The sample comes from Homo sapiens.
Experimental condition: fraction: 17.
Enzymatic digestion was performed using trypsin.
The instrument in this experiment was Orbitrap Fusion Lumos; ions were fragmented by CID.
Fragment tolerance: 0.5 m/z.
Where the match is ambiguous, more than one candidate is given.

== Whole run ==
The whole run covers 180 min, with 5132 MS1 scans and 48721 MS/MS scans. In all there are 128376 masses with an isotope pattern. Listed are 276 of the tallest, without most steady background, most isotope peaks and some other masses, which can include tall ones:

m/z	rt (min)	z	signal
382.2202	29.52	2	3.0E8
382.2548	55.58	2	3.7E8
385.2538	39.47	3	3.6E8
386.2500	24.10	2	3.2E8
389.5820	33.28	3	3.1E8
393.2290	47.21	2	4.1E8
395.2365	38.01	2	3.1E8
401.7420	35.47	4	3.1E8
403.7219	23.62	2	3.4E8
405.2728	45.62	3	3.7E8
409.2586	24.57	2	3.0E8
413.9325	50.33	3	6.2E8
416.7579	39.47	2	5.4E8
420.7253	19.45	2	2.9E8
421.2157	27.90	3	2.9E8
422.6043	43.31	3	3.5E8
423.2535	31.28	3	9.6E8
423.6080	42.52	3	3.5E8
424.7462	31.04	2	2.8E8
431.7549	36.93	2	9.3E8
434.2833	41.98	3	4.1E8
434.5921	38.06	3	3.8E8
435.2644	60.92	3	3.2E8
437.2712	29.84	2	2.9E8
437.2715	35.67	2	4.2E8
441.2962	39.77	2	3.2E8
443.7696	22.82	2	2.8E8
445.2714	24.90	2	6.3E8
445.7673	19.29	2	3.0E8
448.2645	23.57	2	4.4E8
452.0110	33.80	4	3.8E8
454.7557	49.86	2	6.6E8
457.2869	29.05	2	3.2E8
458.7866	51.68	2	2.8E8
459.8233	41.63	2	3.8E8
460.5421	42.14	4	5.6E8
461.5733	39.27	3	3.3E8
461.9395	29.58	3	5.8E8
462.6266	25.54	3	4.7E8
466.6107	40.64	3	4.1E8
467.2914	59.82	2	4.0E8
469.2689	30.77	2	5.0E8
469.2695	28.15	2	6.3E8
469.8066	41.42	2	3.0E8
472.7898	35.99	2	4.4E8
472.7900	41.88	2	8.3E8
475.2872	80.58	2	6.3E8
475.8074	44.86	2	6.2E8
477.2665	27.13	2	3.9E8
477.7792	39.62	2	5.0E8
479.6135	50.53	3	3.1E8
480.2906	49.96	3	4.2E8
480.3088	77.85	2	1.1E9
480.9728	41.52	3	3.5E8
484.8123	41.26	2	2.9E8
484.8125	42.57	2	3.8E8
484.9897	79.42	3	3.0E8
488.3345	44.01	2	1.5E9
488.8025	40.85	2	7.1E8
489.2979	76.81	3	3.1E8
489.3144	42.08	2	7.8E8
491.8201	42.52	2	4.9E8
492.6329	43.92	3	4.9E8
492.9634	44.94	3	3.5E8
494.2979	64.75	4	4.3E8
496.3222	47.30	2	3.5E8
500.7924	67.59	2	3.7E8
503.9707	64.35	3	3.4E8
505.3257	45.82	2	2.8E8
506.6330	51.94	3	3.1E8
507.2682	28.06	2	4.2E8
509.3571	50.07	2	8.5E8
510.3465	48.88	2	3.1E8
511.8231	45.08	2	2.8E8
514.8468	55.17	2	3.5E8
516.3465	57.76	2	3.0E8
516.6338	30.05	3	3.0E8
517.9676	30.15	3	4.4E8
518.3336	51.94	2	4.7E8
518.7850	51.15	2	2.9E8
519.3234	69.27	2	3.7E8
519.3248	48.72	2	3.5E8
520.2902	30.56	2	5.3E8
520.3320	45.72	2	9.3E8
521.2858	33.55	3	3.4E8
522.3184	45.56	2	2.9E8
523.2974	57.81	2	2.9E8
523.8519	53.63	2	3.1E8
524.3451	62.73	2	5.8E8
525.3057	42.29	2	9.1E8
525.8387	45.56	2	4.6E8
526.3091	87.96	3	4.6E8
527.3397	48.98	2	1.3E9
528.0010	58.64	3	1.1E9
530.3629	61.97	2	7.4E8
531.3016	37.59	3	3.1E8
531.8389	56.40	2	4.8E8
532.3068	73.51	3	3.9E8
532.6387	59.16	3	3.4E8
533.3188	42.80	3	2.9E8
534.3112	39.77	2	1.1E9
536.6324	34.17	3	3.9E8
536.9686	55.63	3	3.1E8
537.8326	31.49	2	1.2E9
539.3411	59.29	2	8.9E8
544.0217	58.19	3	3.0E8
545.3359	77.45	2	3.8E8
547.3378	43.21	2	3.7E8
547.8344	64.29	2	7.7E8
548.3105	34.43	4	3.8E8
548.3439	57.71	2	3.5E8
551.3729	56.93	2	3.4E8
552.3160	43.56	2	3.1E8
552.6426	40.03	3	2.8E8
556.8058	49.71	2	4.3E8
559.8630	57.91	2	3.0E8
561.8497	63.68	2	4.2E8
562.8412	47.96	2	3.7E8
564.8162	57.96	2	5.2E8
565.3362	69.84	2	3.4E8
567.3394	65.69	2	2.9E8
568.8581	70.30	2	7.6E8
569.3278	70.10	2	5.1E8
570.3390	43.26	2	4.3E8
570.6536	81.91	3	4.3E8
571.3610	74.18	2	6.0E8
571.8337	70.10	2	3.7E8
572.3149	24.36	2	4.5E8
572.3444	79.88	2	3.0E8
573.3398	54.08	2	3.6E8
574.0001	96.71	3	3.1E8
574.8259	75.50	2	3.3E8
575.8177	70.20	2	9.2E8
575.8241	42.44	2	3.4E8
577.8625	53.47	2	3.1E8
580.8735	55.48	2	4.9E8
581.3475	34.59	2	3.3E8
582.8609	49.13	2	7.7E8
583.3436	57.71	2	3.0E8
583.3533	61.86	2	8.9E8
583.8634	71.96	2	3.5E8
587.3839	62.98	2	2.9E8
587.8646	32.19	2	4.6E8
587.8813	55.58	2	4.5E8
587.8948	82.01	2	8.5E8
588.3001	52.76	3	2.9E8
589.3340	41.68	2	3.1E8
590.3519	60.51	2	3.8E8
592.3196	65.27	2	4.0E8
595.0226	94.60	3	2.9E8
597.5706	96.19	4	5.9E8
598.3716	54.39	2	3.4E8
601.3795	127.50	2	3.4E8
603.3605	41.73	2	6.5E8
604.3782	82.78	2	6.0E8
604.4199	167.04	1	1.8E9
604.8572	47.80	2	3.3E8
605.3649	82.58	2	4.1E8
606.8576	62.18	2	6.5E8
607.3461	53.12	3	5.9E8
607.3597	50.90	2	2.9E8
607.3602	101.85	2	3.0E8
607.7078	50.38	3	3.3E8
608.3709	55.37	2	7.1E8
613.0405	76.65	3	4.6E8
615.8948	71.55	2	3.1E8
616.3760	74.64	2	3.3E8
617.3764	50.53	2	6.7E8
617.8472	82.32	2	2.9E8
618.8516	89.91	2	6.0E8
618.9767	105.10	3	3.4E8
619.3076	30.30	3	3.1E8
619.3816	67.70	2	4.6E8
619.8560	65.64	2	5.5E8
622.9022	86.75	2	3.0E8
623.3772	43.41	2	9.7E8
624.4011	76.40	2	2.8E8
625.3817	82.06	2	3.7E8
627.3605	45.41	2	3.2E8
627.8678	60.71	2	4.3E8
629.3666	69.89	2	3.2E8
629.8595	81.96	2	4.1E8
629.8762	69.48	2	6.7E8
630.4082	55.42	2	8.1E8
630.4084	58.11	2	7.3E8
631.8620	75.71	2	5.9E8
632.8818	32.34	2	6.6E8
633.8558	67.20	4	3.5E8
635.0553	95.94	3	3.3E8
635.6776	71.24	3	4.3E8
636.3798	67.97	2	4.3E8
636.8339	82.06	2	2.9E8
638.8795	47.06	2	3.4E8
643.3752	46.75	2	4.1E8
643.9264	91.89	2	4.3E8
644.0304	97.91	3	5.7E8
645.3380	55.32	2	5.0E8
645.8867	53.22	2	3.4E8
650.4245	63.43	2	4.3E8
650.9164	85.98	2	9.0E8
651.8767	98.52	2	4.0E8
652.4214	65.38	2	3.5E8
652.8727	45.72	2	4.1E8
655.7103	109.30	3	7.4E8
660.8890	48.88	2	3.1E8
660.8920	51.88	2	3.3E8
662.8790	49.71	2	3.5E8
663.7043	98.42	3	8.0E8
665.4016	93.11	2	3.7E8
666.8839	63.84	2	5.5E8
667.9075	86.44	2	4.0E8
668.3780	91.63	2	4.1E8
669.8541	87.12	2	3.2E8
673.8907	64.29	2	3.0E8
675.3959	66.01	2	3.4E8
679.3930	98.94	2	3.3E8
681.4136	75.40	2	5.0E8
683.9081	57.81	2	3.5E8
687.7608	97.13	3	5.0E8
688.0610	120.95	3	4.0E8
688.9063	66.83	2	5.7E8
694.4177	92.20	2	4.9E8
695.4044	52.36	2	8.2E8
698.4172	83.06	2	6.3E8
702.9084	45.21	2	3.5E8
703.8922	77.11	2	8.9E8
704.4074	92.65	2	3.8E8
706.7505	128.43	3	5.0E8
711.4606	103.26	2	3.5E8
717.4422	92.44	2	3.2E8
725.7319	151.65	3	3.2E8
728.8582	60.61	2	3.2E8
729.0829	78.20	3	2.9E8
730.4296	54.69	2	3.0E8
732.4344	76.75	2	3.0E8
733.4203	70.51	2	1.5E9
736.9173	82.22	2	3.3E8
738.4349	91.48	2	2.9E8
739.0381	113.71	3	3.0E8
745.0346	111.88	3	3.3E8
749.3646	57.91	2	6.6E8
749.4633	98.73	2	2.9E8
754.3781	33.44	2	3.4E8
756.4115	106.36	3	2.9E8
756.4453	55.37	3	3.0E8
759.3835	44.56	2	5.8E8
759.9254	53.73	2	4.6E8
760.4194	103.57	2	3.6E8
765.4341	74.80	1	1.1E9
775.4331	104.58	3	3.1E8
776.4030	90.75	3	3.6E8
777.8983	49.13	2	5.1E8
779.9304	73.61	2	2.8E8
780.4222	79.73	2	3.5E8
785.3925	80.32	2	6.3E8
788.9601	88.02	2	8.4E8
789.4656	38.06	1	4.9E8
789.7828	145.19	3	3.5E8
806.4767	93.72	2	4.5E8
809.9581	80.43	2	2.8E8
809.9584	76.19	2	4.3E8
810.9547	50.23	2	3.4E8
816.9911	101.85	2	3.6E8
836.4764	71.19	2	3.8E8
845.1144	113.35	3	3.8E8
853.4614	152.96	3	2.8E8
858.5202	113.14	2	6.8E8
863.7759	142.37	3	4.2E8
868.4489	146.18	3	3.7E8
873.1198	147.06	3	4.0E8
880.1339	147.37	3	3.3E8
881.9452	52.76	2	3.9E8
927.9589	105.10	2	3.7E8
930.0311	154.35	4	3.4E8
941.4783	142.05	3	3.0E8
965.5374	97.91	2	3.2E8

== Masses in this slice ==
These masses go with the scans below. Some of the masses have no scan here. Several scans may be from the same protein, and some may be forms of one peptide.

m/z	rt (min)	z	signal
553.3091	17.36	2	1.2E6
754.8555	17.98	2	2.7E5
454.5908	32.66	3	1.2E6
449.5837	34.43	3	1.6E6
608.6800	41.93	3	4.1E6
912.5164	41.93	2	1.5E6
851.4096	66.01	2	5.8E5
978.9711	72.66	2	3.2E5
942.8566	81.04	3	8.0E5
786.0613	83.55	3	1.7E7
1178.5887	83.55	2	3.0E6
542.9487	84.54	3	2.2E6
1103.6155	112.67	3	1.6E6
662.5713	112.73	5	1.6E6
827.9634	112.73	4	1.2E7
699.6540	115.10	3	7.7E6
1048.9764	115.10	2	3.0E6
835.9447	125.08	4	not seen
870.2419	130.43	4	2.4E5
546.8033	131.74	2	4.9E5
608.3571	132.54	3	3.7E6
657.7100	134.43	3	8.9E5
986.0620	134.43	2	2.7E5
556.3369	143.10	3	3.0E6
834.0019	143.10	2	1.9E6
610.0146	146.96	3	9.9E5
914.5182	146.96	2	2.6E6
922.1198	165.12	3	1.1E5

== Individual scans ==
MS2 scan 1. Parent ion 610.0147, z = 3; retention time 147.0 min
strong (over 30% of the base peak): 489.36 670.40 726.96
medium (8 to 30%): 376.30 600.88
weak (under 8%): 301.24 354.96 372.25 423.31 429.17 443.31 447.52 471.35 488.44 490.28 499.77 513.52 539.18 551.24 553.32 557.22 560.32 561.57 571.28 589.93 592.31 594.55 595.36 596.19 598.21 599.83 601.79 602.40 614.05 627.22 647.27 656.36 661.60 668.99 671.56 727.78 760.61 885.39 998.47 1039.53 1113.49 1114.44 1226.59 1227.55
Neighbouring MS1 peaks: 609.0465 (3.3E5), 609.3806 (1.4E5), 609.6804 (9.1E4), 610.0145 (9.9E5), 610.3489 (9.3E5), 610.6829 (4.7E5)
Identified fragments: {"376.30": "y1 +K(+229.16)", "489.36": "y2 +I", "602.40": "y3 +I", "443.31": "b3 +(+229.16)-AAA", "885.39": "b6 +QC(+47.98)Y", "998.47": "b7 +I", "499.77": "b7^2+", "1113.49": "b8 +D", "557.22": "b8^2+", "1226.59": "b9 +L", "670.40": "b10^2+ +I", "726.96": "b11^2+ +I", "490.28": "y2 isotope", "1114.44": "b8 isotope", "1227.55": "b9 isotope"}
Top candidate: (+229.16)-AAAQC(+47.98)YIDLIIK(+229.16)
Assignment confidence: 0.85
From: Coatomer subunit beta (COPB1, P53618)

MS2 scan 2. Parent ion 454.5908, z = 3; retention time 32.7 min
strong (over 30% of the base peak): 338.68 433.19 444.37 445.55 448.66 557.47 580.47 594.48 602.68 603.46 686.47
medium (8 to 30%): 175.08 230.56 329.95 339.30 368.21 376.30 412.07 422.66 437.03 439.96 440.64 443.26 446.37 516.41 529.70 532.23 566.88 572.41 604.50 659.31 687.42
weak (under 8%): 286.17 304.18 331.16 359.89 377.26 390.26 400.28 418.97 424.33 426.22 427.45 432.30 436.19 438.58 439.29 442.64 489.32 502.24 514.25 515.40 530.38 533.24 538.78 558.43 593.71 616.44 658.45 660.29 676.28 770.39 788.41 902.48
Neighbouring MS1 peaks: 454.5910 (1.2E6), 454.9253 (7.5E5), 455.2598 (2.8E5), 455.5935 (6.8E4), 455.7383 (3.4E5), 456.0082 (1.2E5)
Identified fragments: {"175.08": "y1 +R", "304.18": "y2 +E", "676.28": "y5 +SER", "338.68": "y5^2+", "516.41": "y8^2+ +LLE", "444.37": "b2 +(+229.16)-TL", "557.47": "b3 +L", "686.47": "b4 +E", "902.48": "b6 +SE", "529.70": "b7^2+ +R", "594.48": "b8^2+ +E", "659.31": "y5-NH3", "329.95": "y5-H2O^2+", "448.66": "precursor-H2O^3+", "558.43": "b3 isotope", "660.29": "y5-NH3 isotope", "687.42": "b4 isotope"}
Top candidate: (+229.16)-TLLESERER
Assignment confidence: 0.99
From: Ribonuclease H2 subunit A (RNASEH2A, O75792)

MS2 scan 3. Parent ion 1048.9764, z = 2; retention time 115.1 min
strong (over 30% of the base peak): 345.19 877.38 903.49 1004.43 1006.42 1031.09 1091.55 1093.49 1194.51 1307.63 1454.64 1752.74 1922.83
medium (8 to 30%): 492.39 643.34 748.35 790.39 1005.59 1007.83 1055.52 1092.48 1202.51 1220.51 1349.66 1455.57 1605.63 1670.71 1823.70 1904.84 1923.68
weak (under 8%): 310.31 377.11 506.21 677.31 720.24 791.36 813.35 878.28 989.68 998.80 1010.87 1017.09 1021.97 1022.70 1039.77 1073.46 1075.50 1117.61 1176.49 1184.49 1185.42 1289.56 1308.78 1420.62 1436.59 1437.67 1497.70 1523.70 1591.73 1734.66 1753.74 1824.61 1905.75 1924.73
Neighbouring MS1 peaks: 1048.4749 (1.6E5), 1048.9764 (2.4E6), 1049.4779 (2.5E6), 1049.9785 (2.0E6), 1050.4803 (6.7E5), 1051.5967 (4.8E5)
Identified fragments: {"345.19": "y3 +AVR", "492.39": "y4 +F", "643.34": "y5 +C(+47.98)", "790.39": "y6 +F", "903.49": "y7 +L", "1004.43": "y8 +T", "1091.55": "y9 +S", "1220.51": "y10 +E", "1349.66": "y11 +E", "1420.62": "y12 +A", "1591.73": "y14 +GN", "377.11": "b1 +(+229.16)-M(+15.99)", "506.21": "b2 +E", "677.31": "b4 +GN", "748.35": "b5 +A", "877.38": "b6 +E", "1006.42": "b7 +E", "1093.49": "b8 +S", "1194.51": "b9 +T", "1307.63": "b10 +L", "1454.64": "b11 +F", "1605.63": "b12 +C(+47.98)", "1752.74": "b13 +F", "1823.70": "b14 +A", "1922.83": "b15 +V", "1073.46": "y9-H2O", "1202.51": "y10-H2O", "1075.50": "b8-H2O", "1176.49": "b9-H2O", "1289.56": "b10-H2O", "1436.59": "b11-H2O", "1437.67": "b11-NH3", "1734.66": "b13-H2O", "1904.84": "b15-H2O", "720.24": "a5", "791.36": "y6 isotope", "878.28": "b6 isotope", "1005.59": "y8 isotope", "1092.48": "y9 isotope", "1308.78": "b10 isotope", "1455.57": "b11 isotope", "1753.74": "b13 isotope", "1824.61": "b14 isotope", "1923.68": "b15 isotope"}
Top candidate: (+229.16)-M(+15.99)EGNAEESTLFC(+47.98)FAVR
Assignment confidence: 0.85
From: Clathrin heavy chain 1 (CLTC, Q00610)

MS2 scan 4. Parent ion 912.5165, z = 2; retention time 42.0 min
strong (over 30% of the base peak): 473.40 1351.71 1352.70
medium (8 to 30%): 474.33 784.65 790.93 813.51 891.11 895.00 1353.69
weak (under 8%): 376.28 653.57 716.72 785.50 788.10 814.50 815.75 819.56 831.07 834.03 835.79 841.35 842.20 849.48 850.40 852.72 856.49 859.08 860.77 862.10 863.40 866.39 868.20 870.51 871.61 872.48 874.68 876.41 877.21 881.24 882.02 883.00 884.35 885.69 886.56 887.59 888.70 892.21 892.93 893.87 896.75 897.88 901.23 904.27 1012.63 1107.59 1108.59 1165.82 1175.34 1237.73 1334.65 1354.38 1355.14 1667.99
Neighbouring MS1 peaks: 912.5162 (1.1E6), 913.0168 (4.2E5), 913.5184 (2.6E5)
Identified fragments: {"376.28": "y1 +K(+229.16)", "473.40": "y2 +P", "790.93": "y11^2+", "1108.59": "b8", "1351.71": "b11 +GAD", "1334.65": "b11-NH3", "813.51": "b5 or y6", "474.33": "y2 isotope"}
Top candidate: (+42.01)-TTPNK(+229.16)TPPGADPK(+229.16)
Assignment confidence: 0.99
From: Anaphase-promoting complex subunit 10 (ANAPC10, Q9UM13)

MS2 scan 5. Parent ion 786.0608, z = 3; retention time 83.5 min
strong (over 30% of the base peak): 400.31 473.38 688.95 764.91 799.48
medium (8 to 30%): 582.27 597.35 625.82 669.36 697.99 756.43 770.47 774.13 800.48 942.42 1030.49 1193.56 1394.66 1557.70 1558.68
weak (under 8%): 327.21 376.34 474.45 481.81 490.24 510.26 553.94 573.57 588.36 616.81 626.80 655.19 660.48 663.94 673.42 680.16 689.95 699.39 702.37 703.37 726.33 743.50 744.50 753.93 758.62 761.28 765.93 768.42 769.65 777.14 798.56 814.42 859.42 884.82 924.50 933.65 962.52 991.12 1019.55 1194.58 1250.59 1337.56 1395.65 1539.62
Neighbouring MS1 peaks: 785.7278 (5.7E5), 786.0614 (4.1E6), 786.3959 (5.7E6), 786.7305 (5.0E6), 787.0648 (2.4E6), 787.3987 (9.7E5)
Identified fragments: {"376.34": "y1 +K(+229.16)", "473.38": "y2 +P", "588.36": "y3 +D", "702.37": "y4 +N", "799.48": "y5 +P", "400.31": "y5^2+", "962.52": "y6 +Y", "481.81": "y6^2+", "1019.55": "y7 +G", "510.26": "y7^2+", "553.94": "y8^2+ +S", "582.27": "y9^2+ +G", "663.94": "y10^2+ +Y", "699.39": "b4", "814.42": "b5 +D", "1030.49": "b7 +TD", "1193.56": "b8 +Y", "597.35": "b8^2+", "1250.59": "b9 +G", "625.82": "b9^2+", "1337.56": "b10 +S", "669.36": "b10^2+", "1394.66": "b11 +G", "697.99": "b11^2+", "1557.70": "b12 +Y", "884.82": "b14^2+ +PN", "942.42": "b15^2+ +D", "991.12": "b16^2+ +P", "616.81": "b9-H2O^2+", "660.48": "b10-H2O^2+", "688.95": "b11-H2O^2+", "770.47": "b12-H2O^2+", "474.45": "y2 isotope", "800.48": "y5 isotope", "1194.58": "b8 isotope", "1395.65": "b11 isotope", "1558.68": "b12 isotope"}
Top candidate: (+229.16)-LQDLDTDYGSGYPNDPK(+229.16)
Assignment confidence: 0.99
From: Ribonuclease H2 subunit A (RNASEH2A, O75792)

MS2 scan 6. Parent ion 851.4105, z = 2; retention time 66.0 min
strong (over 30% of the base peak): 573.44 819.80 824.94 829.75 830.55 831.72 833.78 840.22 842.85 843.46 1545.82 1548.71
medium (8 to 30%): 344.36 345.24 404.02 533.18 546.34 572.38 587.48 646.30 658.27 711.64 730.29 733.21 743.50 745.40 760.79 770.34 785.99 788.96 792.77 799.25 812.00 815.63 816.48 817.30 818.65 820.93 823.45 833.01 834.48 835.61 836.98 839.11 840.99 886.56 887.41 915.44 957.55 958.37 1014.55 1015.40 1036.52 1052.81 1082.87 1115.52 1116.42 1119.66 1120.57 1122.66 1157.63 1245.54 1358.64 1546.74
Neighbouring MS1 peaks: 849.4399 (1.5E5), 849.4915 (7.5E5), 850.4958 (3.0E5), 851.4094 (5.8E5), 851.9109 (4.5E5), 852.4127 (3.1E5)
Identified fragments: {"957.55": "y7", "1014.55": "y8 +G", "1115.52": "y9 +T", "345.24": "b1 +(+229.16)-D", "587.48": "b3 +LE", "745.40": "b5 +TG", "1119.66": "b8 +TC(+57.02)I", "842.85": "precursor-H2O^2+"}
Top candidate: (+229.16)-DLETGTC(+57.02)IYMNR
Assignment confidence: 0.45
From: Clathrin heavy chain 1 (CLTC, Q00610), if the peptide is right

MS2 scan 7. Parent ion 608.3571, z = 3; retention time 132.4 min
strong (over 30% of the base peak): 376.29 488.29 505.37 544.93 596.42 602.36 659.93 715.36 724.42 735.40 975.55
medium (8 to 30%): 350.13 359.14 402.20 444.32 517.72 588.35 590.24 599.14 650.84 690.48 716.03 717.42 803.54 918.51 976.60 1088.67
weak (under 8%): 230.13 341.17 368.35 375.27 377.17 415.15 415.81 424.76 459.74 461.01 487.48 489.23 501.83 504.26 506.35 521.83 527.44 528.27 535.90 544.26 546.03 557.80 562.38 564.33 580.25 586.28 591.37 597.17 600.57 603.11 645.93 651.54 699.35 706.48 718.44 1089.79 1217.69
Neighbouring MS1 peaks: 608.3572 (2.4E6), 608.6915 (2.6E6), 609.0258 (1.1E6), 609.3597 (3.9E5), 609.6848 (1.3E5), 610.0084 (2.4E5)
Identified fragments: {"376.29": "y1 +K(+229.16)", "505.37": "y2 +E", "735.40": "y4 +ET", "368.35": "y4^2+", "424.76": "y5^2+ +L", "527.44": "b3 +(+229.16)-ILA", "690.48": "b4 +Y", "803.54": "b5 +I", "402.20": "b5^2+", "918.51": "b6 +D", "459.74": "b6^2+", "975.55": "b7 +G", "488.29": "b7^2+", "1088.67": "b8 +L", "544.93": "b8^2+", "1217.69": "b9 +E", "659.93": "b10^2+ +T", "724.42": "b11^2+ +E", "588.35": "y3-H2O", "717.42": "y4-H2O", "444.32": "y6-H2O^2+", "535.90": "b8-H2O^2+", "650.84": "b10-H2O^2+", "715.36": "b11-H2O^2+", "602.36": "precursor-H2O^3+", "377.17": "y1 isotope", "506.35": "y2 isotope", "976.60": "b7 isotope", "1089.79": "b8 isotope"}
Top candidate: (+229.16)-ILAYIDGLETEK(+229.16)
Assignment confidence: 0.99
From: N-terminal kinase-like protein (SCYL1, Q96KG9)

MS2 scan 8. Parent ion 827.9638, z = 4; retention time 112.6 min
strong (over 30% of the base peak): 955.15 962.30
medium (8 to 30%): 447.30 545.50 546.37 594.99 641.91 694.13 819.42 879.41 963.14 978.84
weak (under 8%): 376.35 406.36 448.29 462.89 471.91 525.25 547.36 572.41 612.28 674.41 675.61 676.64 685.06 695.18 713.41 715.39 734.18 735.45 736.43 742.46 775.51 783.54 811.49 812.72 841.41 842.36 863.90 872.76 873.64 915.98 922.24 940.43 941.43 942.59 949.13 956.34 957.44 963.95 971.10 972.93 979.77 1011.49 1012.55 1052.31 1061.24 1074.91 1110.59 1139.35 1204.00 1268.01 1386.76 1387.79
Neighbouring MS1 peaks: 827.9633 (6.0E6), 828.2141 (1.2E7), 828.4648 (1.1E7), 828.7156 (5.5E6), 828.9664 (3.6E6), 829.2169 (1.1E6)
Identified fragments: {"376.35": "y1 +K(+229.16)", "447.30": "y2 +A", "546.37": "y3 +V", "674.41": "y4 +Q", "775.51": "y5 +T", "1386.76": "y11", "694.13": "y11^2+", "872.76": "y12^2+ +K(+229.16)", "1061.24": "y15^2+ +YDV", "742.46": "b6", "942.59": "b8 +SI", "545.50": "b9^2+ +F", "594.99": "b10^2+ +V", "783.54": "b13^2+ +YDV", "962.30": "b14^2+ +K(+229.16)", "1139.35": "b18^2+", "955.15": "b23^3+", "448.29": "y2 isotope", "547.36": "y3 isotope", "675.61": "y4 isotope", "1387.79": "y11 isotope"}
Top candidate: (+229.16)-ATGSPVSIFVYDVK(+229.16)PGAEEQTQVAK(+229.16)
Assignment confidence: 0.99
From: N-terminal kinase-like protein (SCYL1, Q96KG9)

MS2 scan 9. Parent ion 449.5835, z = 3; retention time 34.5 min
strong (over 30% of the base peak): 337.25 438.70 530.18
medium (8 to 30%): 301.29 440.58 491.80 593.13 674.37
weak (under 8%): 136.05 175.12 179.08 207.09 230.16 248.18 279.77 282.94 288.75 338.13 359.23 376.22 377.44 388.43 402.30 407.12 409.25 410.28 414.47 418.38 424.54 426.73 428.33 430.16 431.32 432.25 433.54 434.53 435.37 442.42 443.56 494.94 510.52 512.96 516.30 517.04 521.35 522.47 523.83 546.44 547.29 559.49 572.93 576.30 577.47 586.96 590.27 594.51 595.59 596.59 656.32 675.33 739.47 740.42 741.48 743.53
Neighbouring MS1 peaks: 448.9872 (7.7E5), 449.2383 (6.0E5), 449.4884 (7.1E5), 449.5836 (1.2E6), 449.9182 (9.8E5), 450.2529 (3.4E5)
Identified fragments: {"359.23": "y3 +PSR", "430.16": "y4 +A", "674.37": "y6 +PF", "523.83": "y9^2+ +TRD", "301.29": "b1 +(+229.16)-A", "337.25": "b4^2+ +TRD", "494.94": "b7^2+ +PFA", "586.96": "b9^2+ +PS", "530.18": "a3", "675.33": "y6 isotope"}
Top candidate: (+229.16)-ATRDPFAPSR
Assignment confidence: 0.98
From: N-terminal kinase-like protein (SCYL1, Q96KG9)

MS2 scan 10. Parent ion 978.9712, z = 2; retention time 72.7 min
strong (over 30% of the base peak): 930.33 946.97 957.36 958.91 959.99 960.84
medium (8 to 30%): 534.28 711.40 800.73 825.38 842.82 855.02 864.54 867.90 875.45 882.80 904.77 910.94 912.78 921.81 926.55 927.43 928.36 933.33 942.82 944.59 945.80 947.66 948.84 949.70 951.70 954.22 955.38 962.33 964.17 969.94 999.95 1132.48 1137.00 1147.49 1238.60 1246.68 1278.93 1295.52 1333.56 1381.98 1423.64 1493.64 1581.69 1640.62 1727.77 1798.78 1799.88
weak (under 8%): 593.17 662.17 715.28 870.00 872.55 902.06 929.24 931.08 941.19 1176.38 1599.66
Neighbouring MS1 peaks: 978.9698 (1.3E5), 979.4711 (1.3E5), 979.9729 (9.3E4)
Identified fragments: {"534.28": "y3 +ASK(+229.16)", "662.17": "y4 +Q", "1246.68": "y8", "1333.56": "y9 +S", "1493.64": "y10 +C(+57.02)", "1640.62": "y11 +F", "711.40": "b4", "1295.52": "b8", "1423.64": "b9 +Q", "1581.69": "b11 +AS", "955.38": "b6-NH3", "825.38": "b5 or y5", "1132.48": "y7 or b7", "969.94": "precursor-H2O^2+"}
Top candidate: (+229.16)-SFC(+57.02)SNFC(+57.02)YQASK(+229.16)
Assignment confidence: 0.99
From: Putative RNA polymerase II subunit B1 CTD phosphatase RPAP2 (RPAP2, Q8IXW5)

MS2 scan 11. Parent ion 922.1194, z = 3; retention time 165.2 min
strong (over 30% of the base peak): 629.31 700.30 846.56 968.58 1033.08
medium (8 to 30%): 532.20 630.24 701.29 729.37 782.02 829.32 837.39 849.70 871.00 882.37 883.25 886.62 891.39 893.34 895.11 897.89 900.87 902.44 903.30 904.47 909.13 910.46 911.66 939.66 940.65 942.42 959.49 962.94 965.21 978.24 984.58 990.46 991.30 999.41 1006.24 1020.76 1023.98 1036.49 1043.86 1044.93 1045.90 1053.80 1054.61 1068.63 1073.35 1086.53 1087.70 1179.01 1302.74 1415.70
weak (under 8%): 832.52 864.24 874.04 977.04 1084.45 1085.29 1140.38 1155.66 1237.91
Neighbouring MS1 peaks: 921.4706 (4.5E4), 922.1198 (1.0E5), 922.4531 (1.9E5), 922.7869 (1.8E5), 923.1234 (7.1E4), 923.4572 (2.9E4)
Identified fragments: {"532.20": "y4", "629.31": "y5 +P", "700.30": "y6 +A", "829.32": "y7 +E", "942.42": "y8 +L", "1073.35": "y9 +M", "729.37": "b5", "939.66": "b7 +PI", "1155.66": "b9 +DT", "1302.74": "b10 +F", "1415.70": "b11 +L", "782.02": "b12^2+ +M(+15.99)", "846.56": "b13^2+ +E", "968.58": "b15^2+ +ML", "1033.08": "b16^2+ +E", "1068.63": "b17^2+ +A", "837.39": "b13-H2O^2+", "959.49": "b15-H2O^2+", "1023.98": "b16-H2O^2+", "630.24": "y5 isotope", "701.29": "y6 isotope"}
Top candidate: (+229.16)-LIGDTPIDTFLM(+15.99)EMLEAPHQM(+15.99)T
Assignment confidence: 0.99
From: Retinoic acid receptor RXR-alpha (RXRA, P19793)

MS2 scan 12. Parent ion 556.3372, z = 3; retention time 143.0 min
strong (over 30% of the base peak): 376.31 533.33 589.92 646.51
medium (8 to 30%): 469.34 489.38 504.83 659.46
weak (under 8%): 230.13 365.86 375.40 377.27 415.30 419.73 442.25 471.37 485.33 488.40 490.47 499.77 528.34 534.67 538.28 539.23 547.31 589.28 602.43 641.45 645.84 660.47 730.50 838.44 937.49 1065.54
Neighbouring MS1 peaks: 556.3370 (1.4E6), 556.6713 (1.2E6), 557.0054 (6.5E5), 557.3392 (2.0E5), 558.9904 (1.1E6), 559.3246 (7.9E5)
Identified fragments: {"376.31": "y1 +K(+229.16)", "489.38": "y2 +L", "659.46": "y4 +GL", "730.50": "y5 +A", "645.84": "y11^2+", "377.27": "b1 +(+229.16)-F", "838.44": "b6", "937.49": "b7 +V", "469.34": "b7^2+", "504.83": "b8^2+ +A", "1065.54": "b9 +G", "533.33": "b9^2+", "589.92": "b10^2+ +L", "646.51": "b11^2+ +L", "471.37": "y2-H2O", "490.47": "y2 isotope", "660.47": "y4 isotope"}
Top candidate: (+229.16)-FSMGSVVAGLLK(+229.16)
Assignment confidence: 0.99
From: Complex I assembly factor ACAD9, mitochondrial (ACAD9, Q9H845)

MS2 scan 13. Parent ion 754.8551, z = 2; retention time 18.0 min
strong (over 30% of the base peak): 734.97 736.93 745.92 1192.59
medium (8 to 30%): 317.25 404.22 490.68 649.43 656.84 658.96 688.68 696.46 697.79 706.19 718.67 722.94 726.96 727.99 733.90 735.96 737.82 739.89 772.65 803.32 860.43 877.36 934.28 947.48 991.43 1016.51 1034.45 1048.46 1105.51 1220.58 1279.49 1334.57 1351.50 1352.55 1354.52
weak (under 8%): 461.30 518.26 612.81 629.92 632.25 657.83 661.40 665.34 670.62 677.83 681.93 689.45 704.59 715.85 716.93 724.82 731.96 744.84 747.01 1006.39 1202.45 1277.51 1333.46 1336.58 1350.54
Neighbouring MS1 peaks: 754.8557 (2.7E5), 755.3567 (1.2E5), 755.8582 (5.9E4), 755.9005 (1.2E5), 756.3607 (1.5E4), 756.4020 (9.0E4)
Identified fragments: no ion series assigned
Top candidate: unidentified

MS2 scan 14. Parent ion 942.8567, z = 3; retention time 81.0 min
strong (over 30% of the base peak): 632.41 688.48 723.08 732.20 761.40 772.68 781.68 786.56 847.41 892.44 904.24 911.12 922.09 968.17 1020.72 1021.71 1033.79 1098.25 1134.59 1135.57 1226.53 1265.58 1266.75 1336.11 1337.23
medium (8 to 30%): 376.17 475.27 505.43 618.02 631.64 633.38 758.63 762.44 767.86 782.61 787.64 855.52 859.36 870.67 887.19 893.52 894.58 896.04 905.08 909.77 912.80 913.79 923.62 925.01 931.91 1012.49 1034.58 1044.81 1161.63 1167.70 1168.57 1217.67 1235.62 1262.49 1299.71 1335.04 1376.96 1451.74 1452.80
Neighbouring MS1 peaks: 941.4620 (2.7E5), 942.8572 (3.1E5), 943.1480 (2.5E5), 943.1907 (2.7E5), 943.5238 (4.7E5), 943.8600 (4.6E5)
Identified fragments: {"376.17": "y1 +K(+229.16)", "505.43": "y2 +E", "633.38": "y3 +Q", "761.40": "y4 +Q", "892.44": "y5 +M", "1134.59": "y7 +NQ", "1265.58": "y8 +M", "1451.74": "y10 +SV", "1235.62": "y18^2+", "786.56": "b3 +(+229.16)-QAK(+229.16)", "688.48": "b9^2+", "732.20": "b10^2+ +S", "781.68": "b11^2+ +V", "904.24": "b13^2+ +MN", "968.17": "b14^2+ +Q", "1033.79": "b15^2+ +M", "1161.63": "b17^2+ +QQ", "923.62": "b5-NH3", "723.08": "b10-H2O^2+", "855.52": "a4", "847.41": "y12^2+ or b12^2+", "762.44": "y4 isotope", "787.64": "b3 isotope", "893.52": "y5 isotope", "1266.75": "y8 isotope"}
Top candidate: (+229.16)-QAK(+229.16)PGPPQLSVMNQMQQEK(+229.16)
Assignment confidence: 0.99
From: Integrator complex subunit 8 (INTS8, Q75QN2)

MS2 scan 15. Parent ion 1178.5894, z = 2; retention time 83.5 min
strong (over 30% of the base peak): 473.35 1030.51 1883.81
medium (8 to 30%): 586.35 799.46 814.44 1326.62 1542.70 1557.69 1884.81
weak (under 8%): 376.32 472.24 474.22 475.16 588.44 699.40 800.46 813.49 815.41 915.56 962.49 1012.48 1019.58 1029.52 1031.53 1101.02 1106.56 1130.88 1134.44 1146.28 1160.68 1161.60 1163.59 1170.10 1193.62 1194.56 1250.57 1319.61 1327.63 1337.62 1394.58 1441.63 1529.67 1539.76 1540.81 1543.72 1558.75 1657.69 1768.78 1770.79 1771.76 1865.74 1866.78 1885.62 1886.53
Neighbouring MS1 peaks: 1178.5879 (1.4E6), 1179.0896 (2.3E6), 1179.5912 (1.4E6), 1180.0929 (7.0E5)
Same neutral mass as scan 5, in a different charge state and at about the same time. Shared peaks include that scan's b10, b11, b12, y1, y2, y5, y6 and y7.
Identified fragments: {"376.32": "y1 +K(+229.16)", "473.35": "y2 +P", "799.46": "y5 +PND", "962.49": "y6 +Y", "1019.58": "y7 +G", "1106.56": "y8 +S", "1163.59": "y9 +G", "1326.62": "y10 +Y", "1542.70": "y12 +TD", "1657.69": "y13 +D", "1770.79": "y14 +L", "586.35": "b3 +(+229.16)-LQD", "699.40": "b4 +L", "814.44": "b5 +D", "915.56": "b6 +T", "1030.51": "b7 +D", "1193.62": "b8 +Y", "1250.57": "b9 +G", "1337.62": "b10 +S", "1394.58": "b11 +G", "1557.69": "b12 +Y", "1768.78": "b14 +PN", "1883.81": "b15 +D", "1012.48": "b7-H2O", "1319.61": "b10-H2O", "1539.76": "b12-H2O", "1865.74": "b15-H2O", "1529.67": "a12", "474.22": "y2 isotope", "800.46": "y5 isotope", "815.41": "b5 isotope", "1031.53": "b7 isotope", "1194.56": "b8 isotope", "1327.63": "y10 isotope", "1543.72": "y12 isotope", "1558.75": "b12 isotope", "1771.76": "y14 isotope", "1884.81": "b15 isotope"}
Top candidate: (+229.16)-LQDLDTDYGSGYPNDPK(+229.16)
Assignment confidence: 0.99
From: Ribonuclease H2 subunit A (RNASEH2A, O75792)

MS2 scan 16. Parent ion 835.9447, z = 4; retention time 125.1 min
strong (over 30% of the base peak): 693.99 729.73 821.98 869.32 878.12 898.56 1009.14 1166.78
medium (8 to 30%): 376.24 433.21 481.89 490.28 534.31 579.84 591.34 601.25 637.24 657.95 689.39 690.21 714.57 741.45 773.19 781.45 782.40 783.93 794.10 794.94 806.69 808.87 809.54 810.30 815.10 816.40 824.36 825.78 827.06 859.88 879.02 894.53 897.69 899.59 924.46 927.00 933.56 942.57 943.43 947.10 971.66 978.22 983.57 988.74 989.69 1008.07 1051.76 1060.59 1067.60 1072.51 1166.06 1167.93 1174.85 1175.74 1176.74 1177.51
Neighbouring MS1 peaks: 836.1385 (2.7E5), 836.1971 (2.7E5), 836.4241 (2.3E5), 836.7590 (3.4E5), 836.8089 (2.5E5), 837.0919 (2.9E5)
Identified fragments: {"376.24": "y1 +K(+229.16)", "433.21": "y2 +G", "534.31": "y3 +T", "591.34": "y4 +G", "878.12": "y15^2+", "942.57": "y16^2+ +E", "978.22": "y17^2+ +A", "714.57": "b4", "898.56": "b6 +AL", "693.99": "b10^2+", "899.59": "b6 isotope"}
Top candidate: (+229.16)-IQENALPMM(+15.99)LAEPPQNLIAQSQSGTGK(+229.16)
Assignment confidence: 0.50
Other possibilities: (+229.16)-IQENALPM(+15.99)MLAEPPQNLIAQSQSGTGK(+229.16) 0.40
From: ATP-dependent RNA helicase DDX19A (DDX19A, Q9NUU7)

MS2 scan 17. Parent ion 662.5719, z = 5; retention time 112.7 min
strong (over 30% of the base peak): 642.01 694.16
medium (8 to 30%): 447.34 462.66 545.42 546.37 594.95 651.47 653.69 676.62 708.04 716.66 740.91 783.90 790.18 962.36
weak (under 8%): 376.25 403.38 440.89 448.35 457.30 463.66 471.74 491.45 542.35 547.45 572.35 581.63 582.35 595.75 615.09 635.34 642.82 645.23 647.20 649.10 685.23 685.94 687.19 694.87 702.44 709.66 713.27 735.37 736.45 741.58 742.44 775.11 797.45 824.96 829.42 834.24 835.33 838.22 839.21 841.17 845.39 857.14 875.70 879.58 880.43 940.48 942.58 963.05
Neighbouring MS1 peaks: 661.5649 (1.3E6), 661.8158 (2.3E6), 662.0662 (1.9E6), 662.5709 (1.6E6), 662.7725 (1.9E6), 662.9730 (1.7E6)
Same neutral mass as scan 8, at another charge and at about the same time. The peaks in common include scan 8's b8, b9^2+, b10^2+, b14^2+, y1, y2 and y11^2+.
Identified fragments: {"376.25": "y1 +K(+229.16)", "447.34": "y2 +A", "694.16": "y11^2+", "653.69": "y14^3+ +DVK(+229.16)", "708.04": "y15^3+ +Y", "740.91": "y16^3+ +V", "790.18": "y17^3+ +F", "829.42": "b7", "942.58": "b8 +I", "545.42": "b9^2+ +F", "594.95": "b10^2+ +V", "676.62": "b11^2+ +Y", "962.36": "b14^2+ +DVK(+229.16)", "783.90": "b13^2+ or y17-H2O^3+", "448.35": "y2 isotope"}
Top candidate: (+229.16)-ATGSPVSIFVYDVK(+229.16)PGAEEQTQVAK(+229.16)
Assignment confidence: 0.99
From: N-terminal kinase-like protein (SCYL1, Q96KG9)

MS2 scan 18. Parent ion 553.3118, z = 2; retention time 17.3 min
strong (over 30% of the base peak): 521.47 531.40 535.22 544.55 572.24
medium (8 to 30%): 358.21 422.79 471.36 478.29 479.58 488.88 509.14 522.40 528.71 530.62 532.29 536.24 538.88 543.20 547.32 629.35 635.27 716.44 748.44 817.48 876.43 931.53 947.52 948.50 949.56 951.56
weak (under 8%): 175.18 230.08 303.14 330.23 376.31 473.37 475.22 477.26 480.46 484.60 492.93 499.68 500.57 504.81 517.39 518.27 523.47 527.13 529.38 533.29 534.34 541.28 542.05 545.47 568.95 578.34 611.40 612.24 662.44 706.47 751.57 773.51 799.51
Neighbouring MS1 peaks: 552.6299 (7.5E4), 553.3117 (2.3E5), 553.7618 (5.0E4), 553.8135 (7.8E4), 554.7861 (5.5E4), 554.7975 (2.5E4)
Identified fragments: {"175.18": "y1 +R", "477.26": "y4 +STN", "534.34": "y5 +G", "635.27": "y6 +T", "748.44": "y7 +L", "358.21": "b1 +(+229.16)-Q", "471.36": "b2 +L", "572.24": "b3 +T", "629.35": "b4 +G", "716.44": "b5 +S", "817.48": "b6 +T", "931.53": "b7 +N", "611.40": "b4-H2O", "799.51": "b6-H2O", "330.23": "a1", "544.55": "precursor-H2O^2+"}
Top candidate: (+229.16)-QLTGSTNR
Assignment confidence: 0.99
From: Zinc finger protein 845 (ZNF845, Q96IR2)

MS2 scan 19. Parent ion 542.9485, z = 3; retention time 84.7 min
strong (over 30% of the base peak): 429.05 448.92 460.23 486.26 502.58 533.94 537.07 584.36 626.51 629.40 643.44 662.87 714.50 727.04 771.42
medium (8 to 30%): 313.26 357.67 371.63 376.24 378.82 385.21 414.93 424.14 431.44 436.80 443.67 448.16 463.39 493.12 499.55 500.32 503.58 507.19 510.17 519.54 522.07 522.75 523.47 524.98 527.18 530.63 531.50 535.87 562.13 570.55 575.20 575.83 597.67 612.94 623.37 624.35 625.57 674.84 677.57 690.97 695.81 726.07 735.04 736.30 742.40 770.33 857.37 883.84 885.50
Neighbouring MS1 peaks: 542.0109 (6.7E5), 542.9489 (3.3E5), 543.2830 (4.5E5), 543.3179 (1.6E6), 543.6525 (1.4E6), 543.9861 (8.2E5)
Identified fragments: {"460.23": "y4", "623.37": "y5 +Y", "770.33": "y6 +F", "885.50": "y7 +D", "629.40": "b4", "742.40": "b5 +L", "857.37": "b6 +D", "502.58": "b7^2+ +F", "584.36": "b8^2+ +Y", "612.94": "b9^2+ +G", "677.57": "b10^2+ +E", "727.04": "b11^2+ +V", "429.05": "b6^2+ or b2", "537.07": "precursor-H2O^3+"}
Top candidate: (+229.16)-AQEALDFYGEVR
Assignment confidence: 0.99
From: Phosphatidylinositol 3,4,5-trisphosphate 3-phosphatase and dual-specificity protein phosphatase PTEN (PTEN, P60484)

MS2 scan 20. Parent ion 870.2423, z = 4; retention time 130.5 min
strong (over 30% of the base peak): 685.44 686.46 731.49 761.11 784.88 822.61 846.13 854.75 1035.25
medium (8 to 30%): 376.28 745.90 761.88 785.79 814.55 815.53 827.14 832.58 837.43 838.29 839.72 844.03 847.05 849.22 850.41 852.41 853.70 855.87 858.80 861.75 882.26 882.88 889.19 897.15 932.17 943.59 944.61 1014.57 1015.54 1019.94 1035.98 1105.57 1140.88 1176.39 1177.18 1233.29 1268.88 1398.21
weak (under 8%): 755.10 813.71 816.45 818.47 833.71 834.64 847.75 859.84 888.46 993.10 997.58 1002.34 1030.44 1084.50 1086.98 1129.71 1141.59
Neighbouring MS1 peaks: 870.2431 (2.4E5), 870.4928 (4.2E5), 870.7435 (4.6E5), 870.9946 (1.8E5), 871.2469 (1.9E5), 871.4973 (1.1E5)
Identified fragments: {"376.28": "y1 +K(+229.16)", "685.44": "y4 +PLV", "814.55": "y5 +E", "943.59": "y6 +E", "1014.57": "y7 +A", "1268.88": "y22^2+", "853.70": "b12^2+", "897.15": "b13^2+ +S", "1105.57": "b17^2+", "1140.88": "b18^2+ +A", "1176.39": "b19^2+ +A", "997.58": "y7-NH3", "1015.54": "y7 isotope"}
Top candidate: (+229.16)-LK(+229.16)GQGATFVETDSPFTAAALAEEPLVK(+229.16)
Assignment confidence: 0.99
From: Zinc finger protein 407 (ZNF407, Q9C0G0)

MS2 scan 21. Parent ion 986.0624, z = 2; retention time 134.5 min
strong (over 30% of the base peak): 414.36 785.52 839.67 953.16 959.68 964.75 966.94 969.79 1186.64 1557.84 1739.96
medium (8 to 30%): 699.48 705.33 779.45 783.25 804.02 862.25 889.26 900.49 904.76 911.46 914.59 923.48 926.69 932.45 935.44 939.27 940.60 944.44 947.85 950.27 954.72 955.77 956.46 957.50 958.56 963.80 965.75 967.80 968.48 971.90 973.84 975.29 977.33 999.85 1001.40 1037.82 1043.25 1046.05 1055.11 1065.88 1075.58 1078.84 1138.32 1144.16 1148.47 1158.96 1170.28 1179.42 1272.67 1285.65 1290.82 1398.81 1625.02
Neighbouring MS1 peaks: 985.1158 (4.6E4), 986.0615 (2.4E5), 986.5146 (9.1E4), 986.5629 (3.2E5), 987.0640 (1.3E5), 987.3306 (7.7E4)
Identified fragments: {"785.52": "y7", "900.49": "y8 +D", "1272.67": "y12", "1557.84": "y15 +PGM", "779.45": "y15^2+", "414.36": "b2 +(+229.16)-AL", "699.48": "b5 +PGM", "958.56": "b8 +GTT", "1186.64": "b10 +ID", "1285.65": "b11 +V", "1398.81": "b12 +I", "1625.02": "b14 +LI", "1739.96": "b15 +N(+0.98)", "940.60": "b8-H2O", "977.33": "precursor-H2O^2+"}
Top candidate: (+229.16)-ALPGMGTTIDVILIN(+0.98)GR
Assignment confidence: 0.98
From: Eukaryotic translation initiation factor 5B (EIF5B, O60841)

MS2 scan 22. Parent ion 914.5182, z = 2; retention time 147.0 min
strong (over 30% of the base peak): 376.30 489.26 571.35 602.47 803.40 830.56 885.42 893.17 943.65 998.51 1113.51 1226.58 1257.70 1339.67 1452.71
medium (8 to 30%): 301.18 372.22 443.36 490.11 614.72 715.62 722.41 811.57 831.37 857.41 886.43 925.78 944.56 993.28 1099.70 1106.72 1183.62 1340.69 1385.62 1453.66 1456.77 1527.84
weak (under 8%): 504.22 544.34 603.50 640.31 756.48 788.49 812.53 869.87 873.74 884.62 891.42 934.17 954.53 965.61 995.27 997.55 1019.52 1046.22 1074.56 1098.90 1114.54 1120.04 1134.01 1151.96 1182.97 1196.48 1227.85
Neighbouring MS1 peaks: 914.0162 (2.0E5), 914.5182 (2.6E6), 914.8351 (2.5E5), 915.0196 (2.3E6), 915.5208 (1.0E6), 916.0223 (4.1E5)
The same neutral mass as scan 1, at another charge and at about the same time. The peaks in common include scan 1's b3, b6, b7, b8, b9, y1, y2 and y3.
Identified fragments: {"376.30": "y1 +K(+229.16)", "489.26": "y2 +I", "602.47": "y3 +I", "715.62": "y4 +L", "830.56": "y5 +D", "943.65": "y6 +I", "1106.72": "y7 +Y", "1257.70": "y8 +C(+47.98)", "1385.62": "y9 +Q", "1456.77": "y10 +A", "1527.84": "y11 +A", "301.18": "b1 +(+229.16)-A", "372.22": "b2 +A", "443.36": "b3 +A", "571.35": "b4 +Q", "722.41": "b5 +C(+47.98)", "885.42": "b6 +Y", "998.51": "b7 +I", "1113.51": "b8 +D", "1226.58": "b9 +L", "1339.67": "b10 +I", "1452.71": "b11 +I", "857.41": "a6", "490.11": "y2 isotope", "603.50": "y3 isotope", "831.37": "y5 isotope", "886.43": "b6 isotope", "944.56": "y6 isotope", "1114.54": "b8 isotope", "1340.69": "b10 isotope", "1453.66": "b11 isotope"}
Top candidate: (+229.16)-AAAQC(+47.98)YIDLIIK(+229.16)
Assignment confidence: 0.90
From: Coatomer subunit beta (COPB1, P53618)

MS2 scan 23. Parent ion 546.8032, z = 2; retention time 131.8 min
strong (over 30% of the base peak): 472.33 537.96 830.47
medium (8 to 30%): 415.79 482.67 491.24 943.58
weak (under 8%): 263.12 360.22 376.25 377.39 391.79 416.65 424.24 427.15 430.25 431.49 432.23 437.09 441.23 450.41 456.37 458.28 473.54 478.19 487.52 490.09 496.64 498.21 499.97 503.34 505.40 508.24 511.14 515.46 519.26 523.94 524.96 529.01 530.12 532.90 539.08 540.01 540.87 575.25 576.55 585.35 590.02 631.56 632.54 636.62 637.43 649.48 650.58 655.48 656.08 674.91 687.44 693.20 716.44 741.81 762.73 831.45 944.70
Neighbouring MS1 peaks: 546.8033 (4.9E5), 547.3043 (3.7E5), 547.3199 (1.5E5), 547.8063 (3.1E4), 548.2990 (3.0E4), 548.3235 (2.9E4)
Identified fragments: {"263.12": "y2 +LM", "508.24": "y4 +MN", "585.35": "b3 +(+229.16)-LLE", "716.44": "b4 +M", "830.47": "b5 +N", "943.58": "b6 +L", "491.24": "y4-NH3", "537.96": "precursor-H2O^2+", "831.45": "b5 isotope", "944.70": "b6 isotope"}
Top candidate: (+229.16)-LLEMNLM
Assignment confidence: 0.98
From: Clathrin heavy chain 1 (CLTC, Q00610)

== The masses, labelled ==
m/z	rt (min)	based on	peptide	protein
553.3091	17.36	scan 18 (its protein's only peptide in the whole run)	(+229.16)-QLTGSTNR	ZNF845 (rests on one peptide)
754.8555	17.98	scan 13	unassigned	-
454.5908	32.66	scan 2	(+229.16)-TLLESERER	RNASEH2A
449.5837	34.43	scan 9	(+229.16)-ATRDPFAPSR	SCYL1
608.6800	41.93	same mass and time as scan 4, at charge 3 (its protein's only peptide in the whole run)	(+42.01)-TTPNK(+229.16)TPPGADPK(+229.16)	ANAPC10 (rests on one peptide)
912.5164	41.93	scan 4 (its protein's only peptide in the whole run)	(+42.01)-TTPNK(+229.16)TPPGADPK(+229.16)	ANAPC10 (rests on one peptide)
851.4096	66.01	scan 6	(+229.16)-DLETGTC(+57.02)IYMNR (only a guess)	CLTC, if the peptide is right
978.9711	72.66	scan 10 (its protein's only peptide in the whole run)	(+229.16)-SFC(+57.02)SNFC(+57.02)YQASK(+229.16)	RPAP2 (rests on one peptide)
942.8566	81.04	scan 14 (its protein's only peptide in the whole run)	(+229.16)-QAK(+229.16)PGPPQLSVMNQMQQEK(+229.16)	INTS8 (rests on one peptide)
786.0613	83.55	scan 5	(+229.16)-LQDLDTDYGSGYPNDPK(+229.16)	RNASEH2A
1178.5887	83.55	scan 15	(+229.16)-LQDLDTDYGSGYPNDPK(+229.16)	RNASEH2A
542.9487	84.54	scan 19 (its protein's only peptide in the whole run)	(+229.16)-AQEALDFYGEVR	PTEN (rests on one peptide)
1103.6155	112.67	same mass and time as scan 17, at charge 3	(+229.16)-ATGSPVSIFVYDVK(+229.16)PGAEEQTQVAK(+229.16)	SCYL1
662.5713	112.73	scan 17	(+229.16)-ATGSPVSIFVYDVK(+229.16)PGAEEQTQVAK(+229.16)	SCYL1
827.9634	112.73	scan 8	(+229.16)-ATGSPVSIFVYDVK(+229.16)PGAEEQTQVAK(+229.16)	SCYL1
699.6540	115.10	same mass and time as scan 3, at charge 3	(+229.16)-M(+15.99)EGNAEESTLFC(+47.98)FAVR	CLTC
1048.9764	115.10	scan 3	(+229.16)-M(+15.99)EGNAEESTLFC(+47.98)FAVR	CLTC
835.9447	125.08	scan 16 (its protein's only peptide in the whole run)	(+229.16)-IQENALPMM(+15.99)LAEPPQNLIAQSQSGTGK(+229.16) (site uncertain)	DDX19A (rests on one peptide)
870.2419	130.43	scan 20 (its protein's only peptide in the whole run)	(+229.16)-LK(+229.16)GQGATFVETDSPFTAAALAEEPLVK(+229.16)	ZNF407 (rests on one peptide)
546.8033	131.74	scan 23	(+229.16)-LLEMNLM	CLTC
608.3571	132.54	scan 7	(+229.16)-ILAYIDGLETEK(+229.16)	SCYL1
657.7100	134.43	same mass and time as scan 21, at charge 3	(+229.16)-ALPGMGTTIDVILIN(+0.98)GR	EIF5B
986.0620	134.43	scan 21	(+229.16)-ALPGMGTTIDVILIN(+0.98)GR	EIF5B
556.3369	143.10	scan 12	(+229.16)-FSMGSVVAGLLK(+229.16)	ACAD9
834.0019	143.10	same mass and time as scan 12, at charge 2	(+229.16)-FSMGSVVAGLLK(+229.16)	ACAD9
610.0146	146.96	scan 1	(+229.16)-AAAQC(+47.98)YIDLIIK(+229.16)	COPB1
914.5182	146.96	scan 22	(+229.16)-AAAQC(+47.98)YIDLIIK(+229.16)	COPB1
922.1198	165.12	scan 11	(+229.16)-LIGDTPIDTFLM(+15.99)EMLEAPHQM(+15.99)T	RXRA

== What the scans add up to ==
- Scans 2, 5 and 15: 2 peptides of Ribonuclease H2 subunit A (RNASEH2A, O75792). These scans cover residues 70-78 and 199-215 of its 299 residues.
- Scans 3 and 23: 2 peptides of Clathrin heavy chain 1 (CLTC, Q00610). These scans cover residues 206-221 and 584-590 of its 1675 residues. Scan 6 may belong here too.
- Scans 7, 8, 9 and 17: 3 peptides of N-terminal kinase-like protein (SCYL1, Q96KG9). These scans cover residues 38-62, 76-87 and 475-484 of its 808 residues.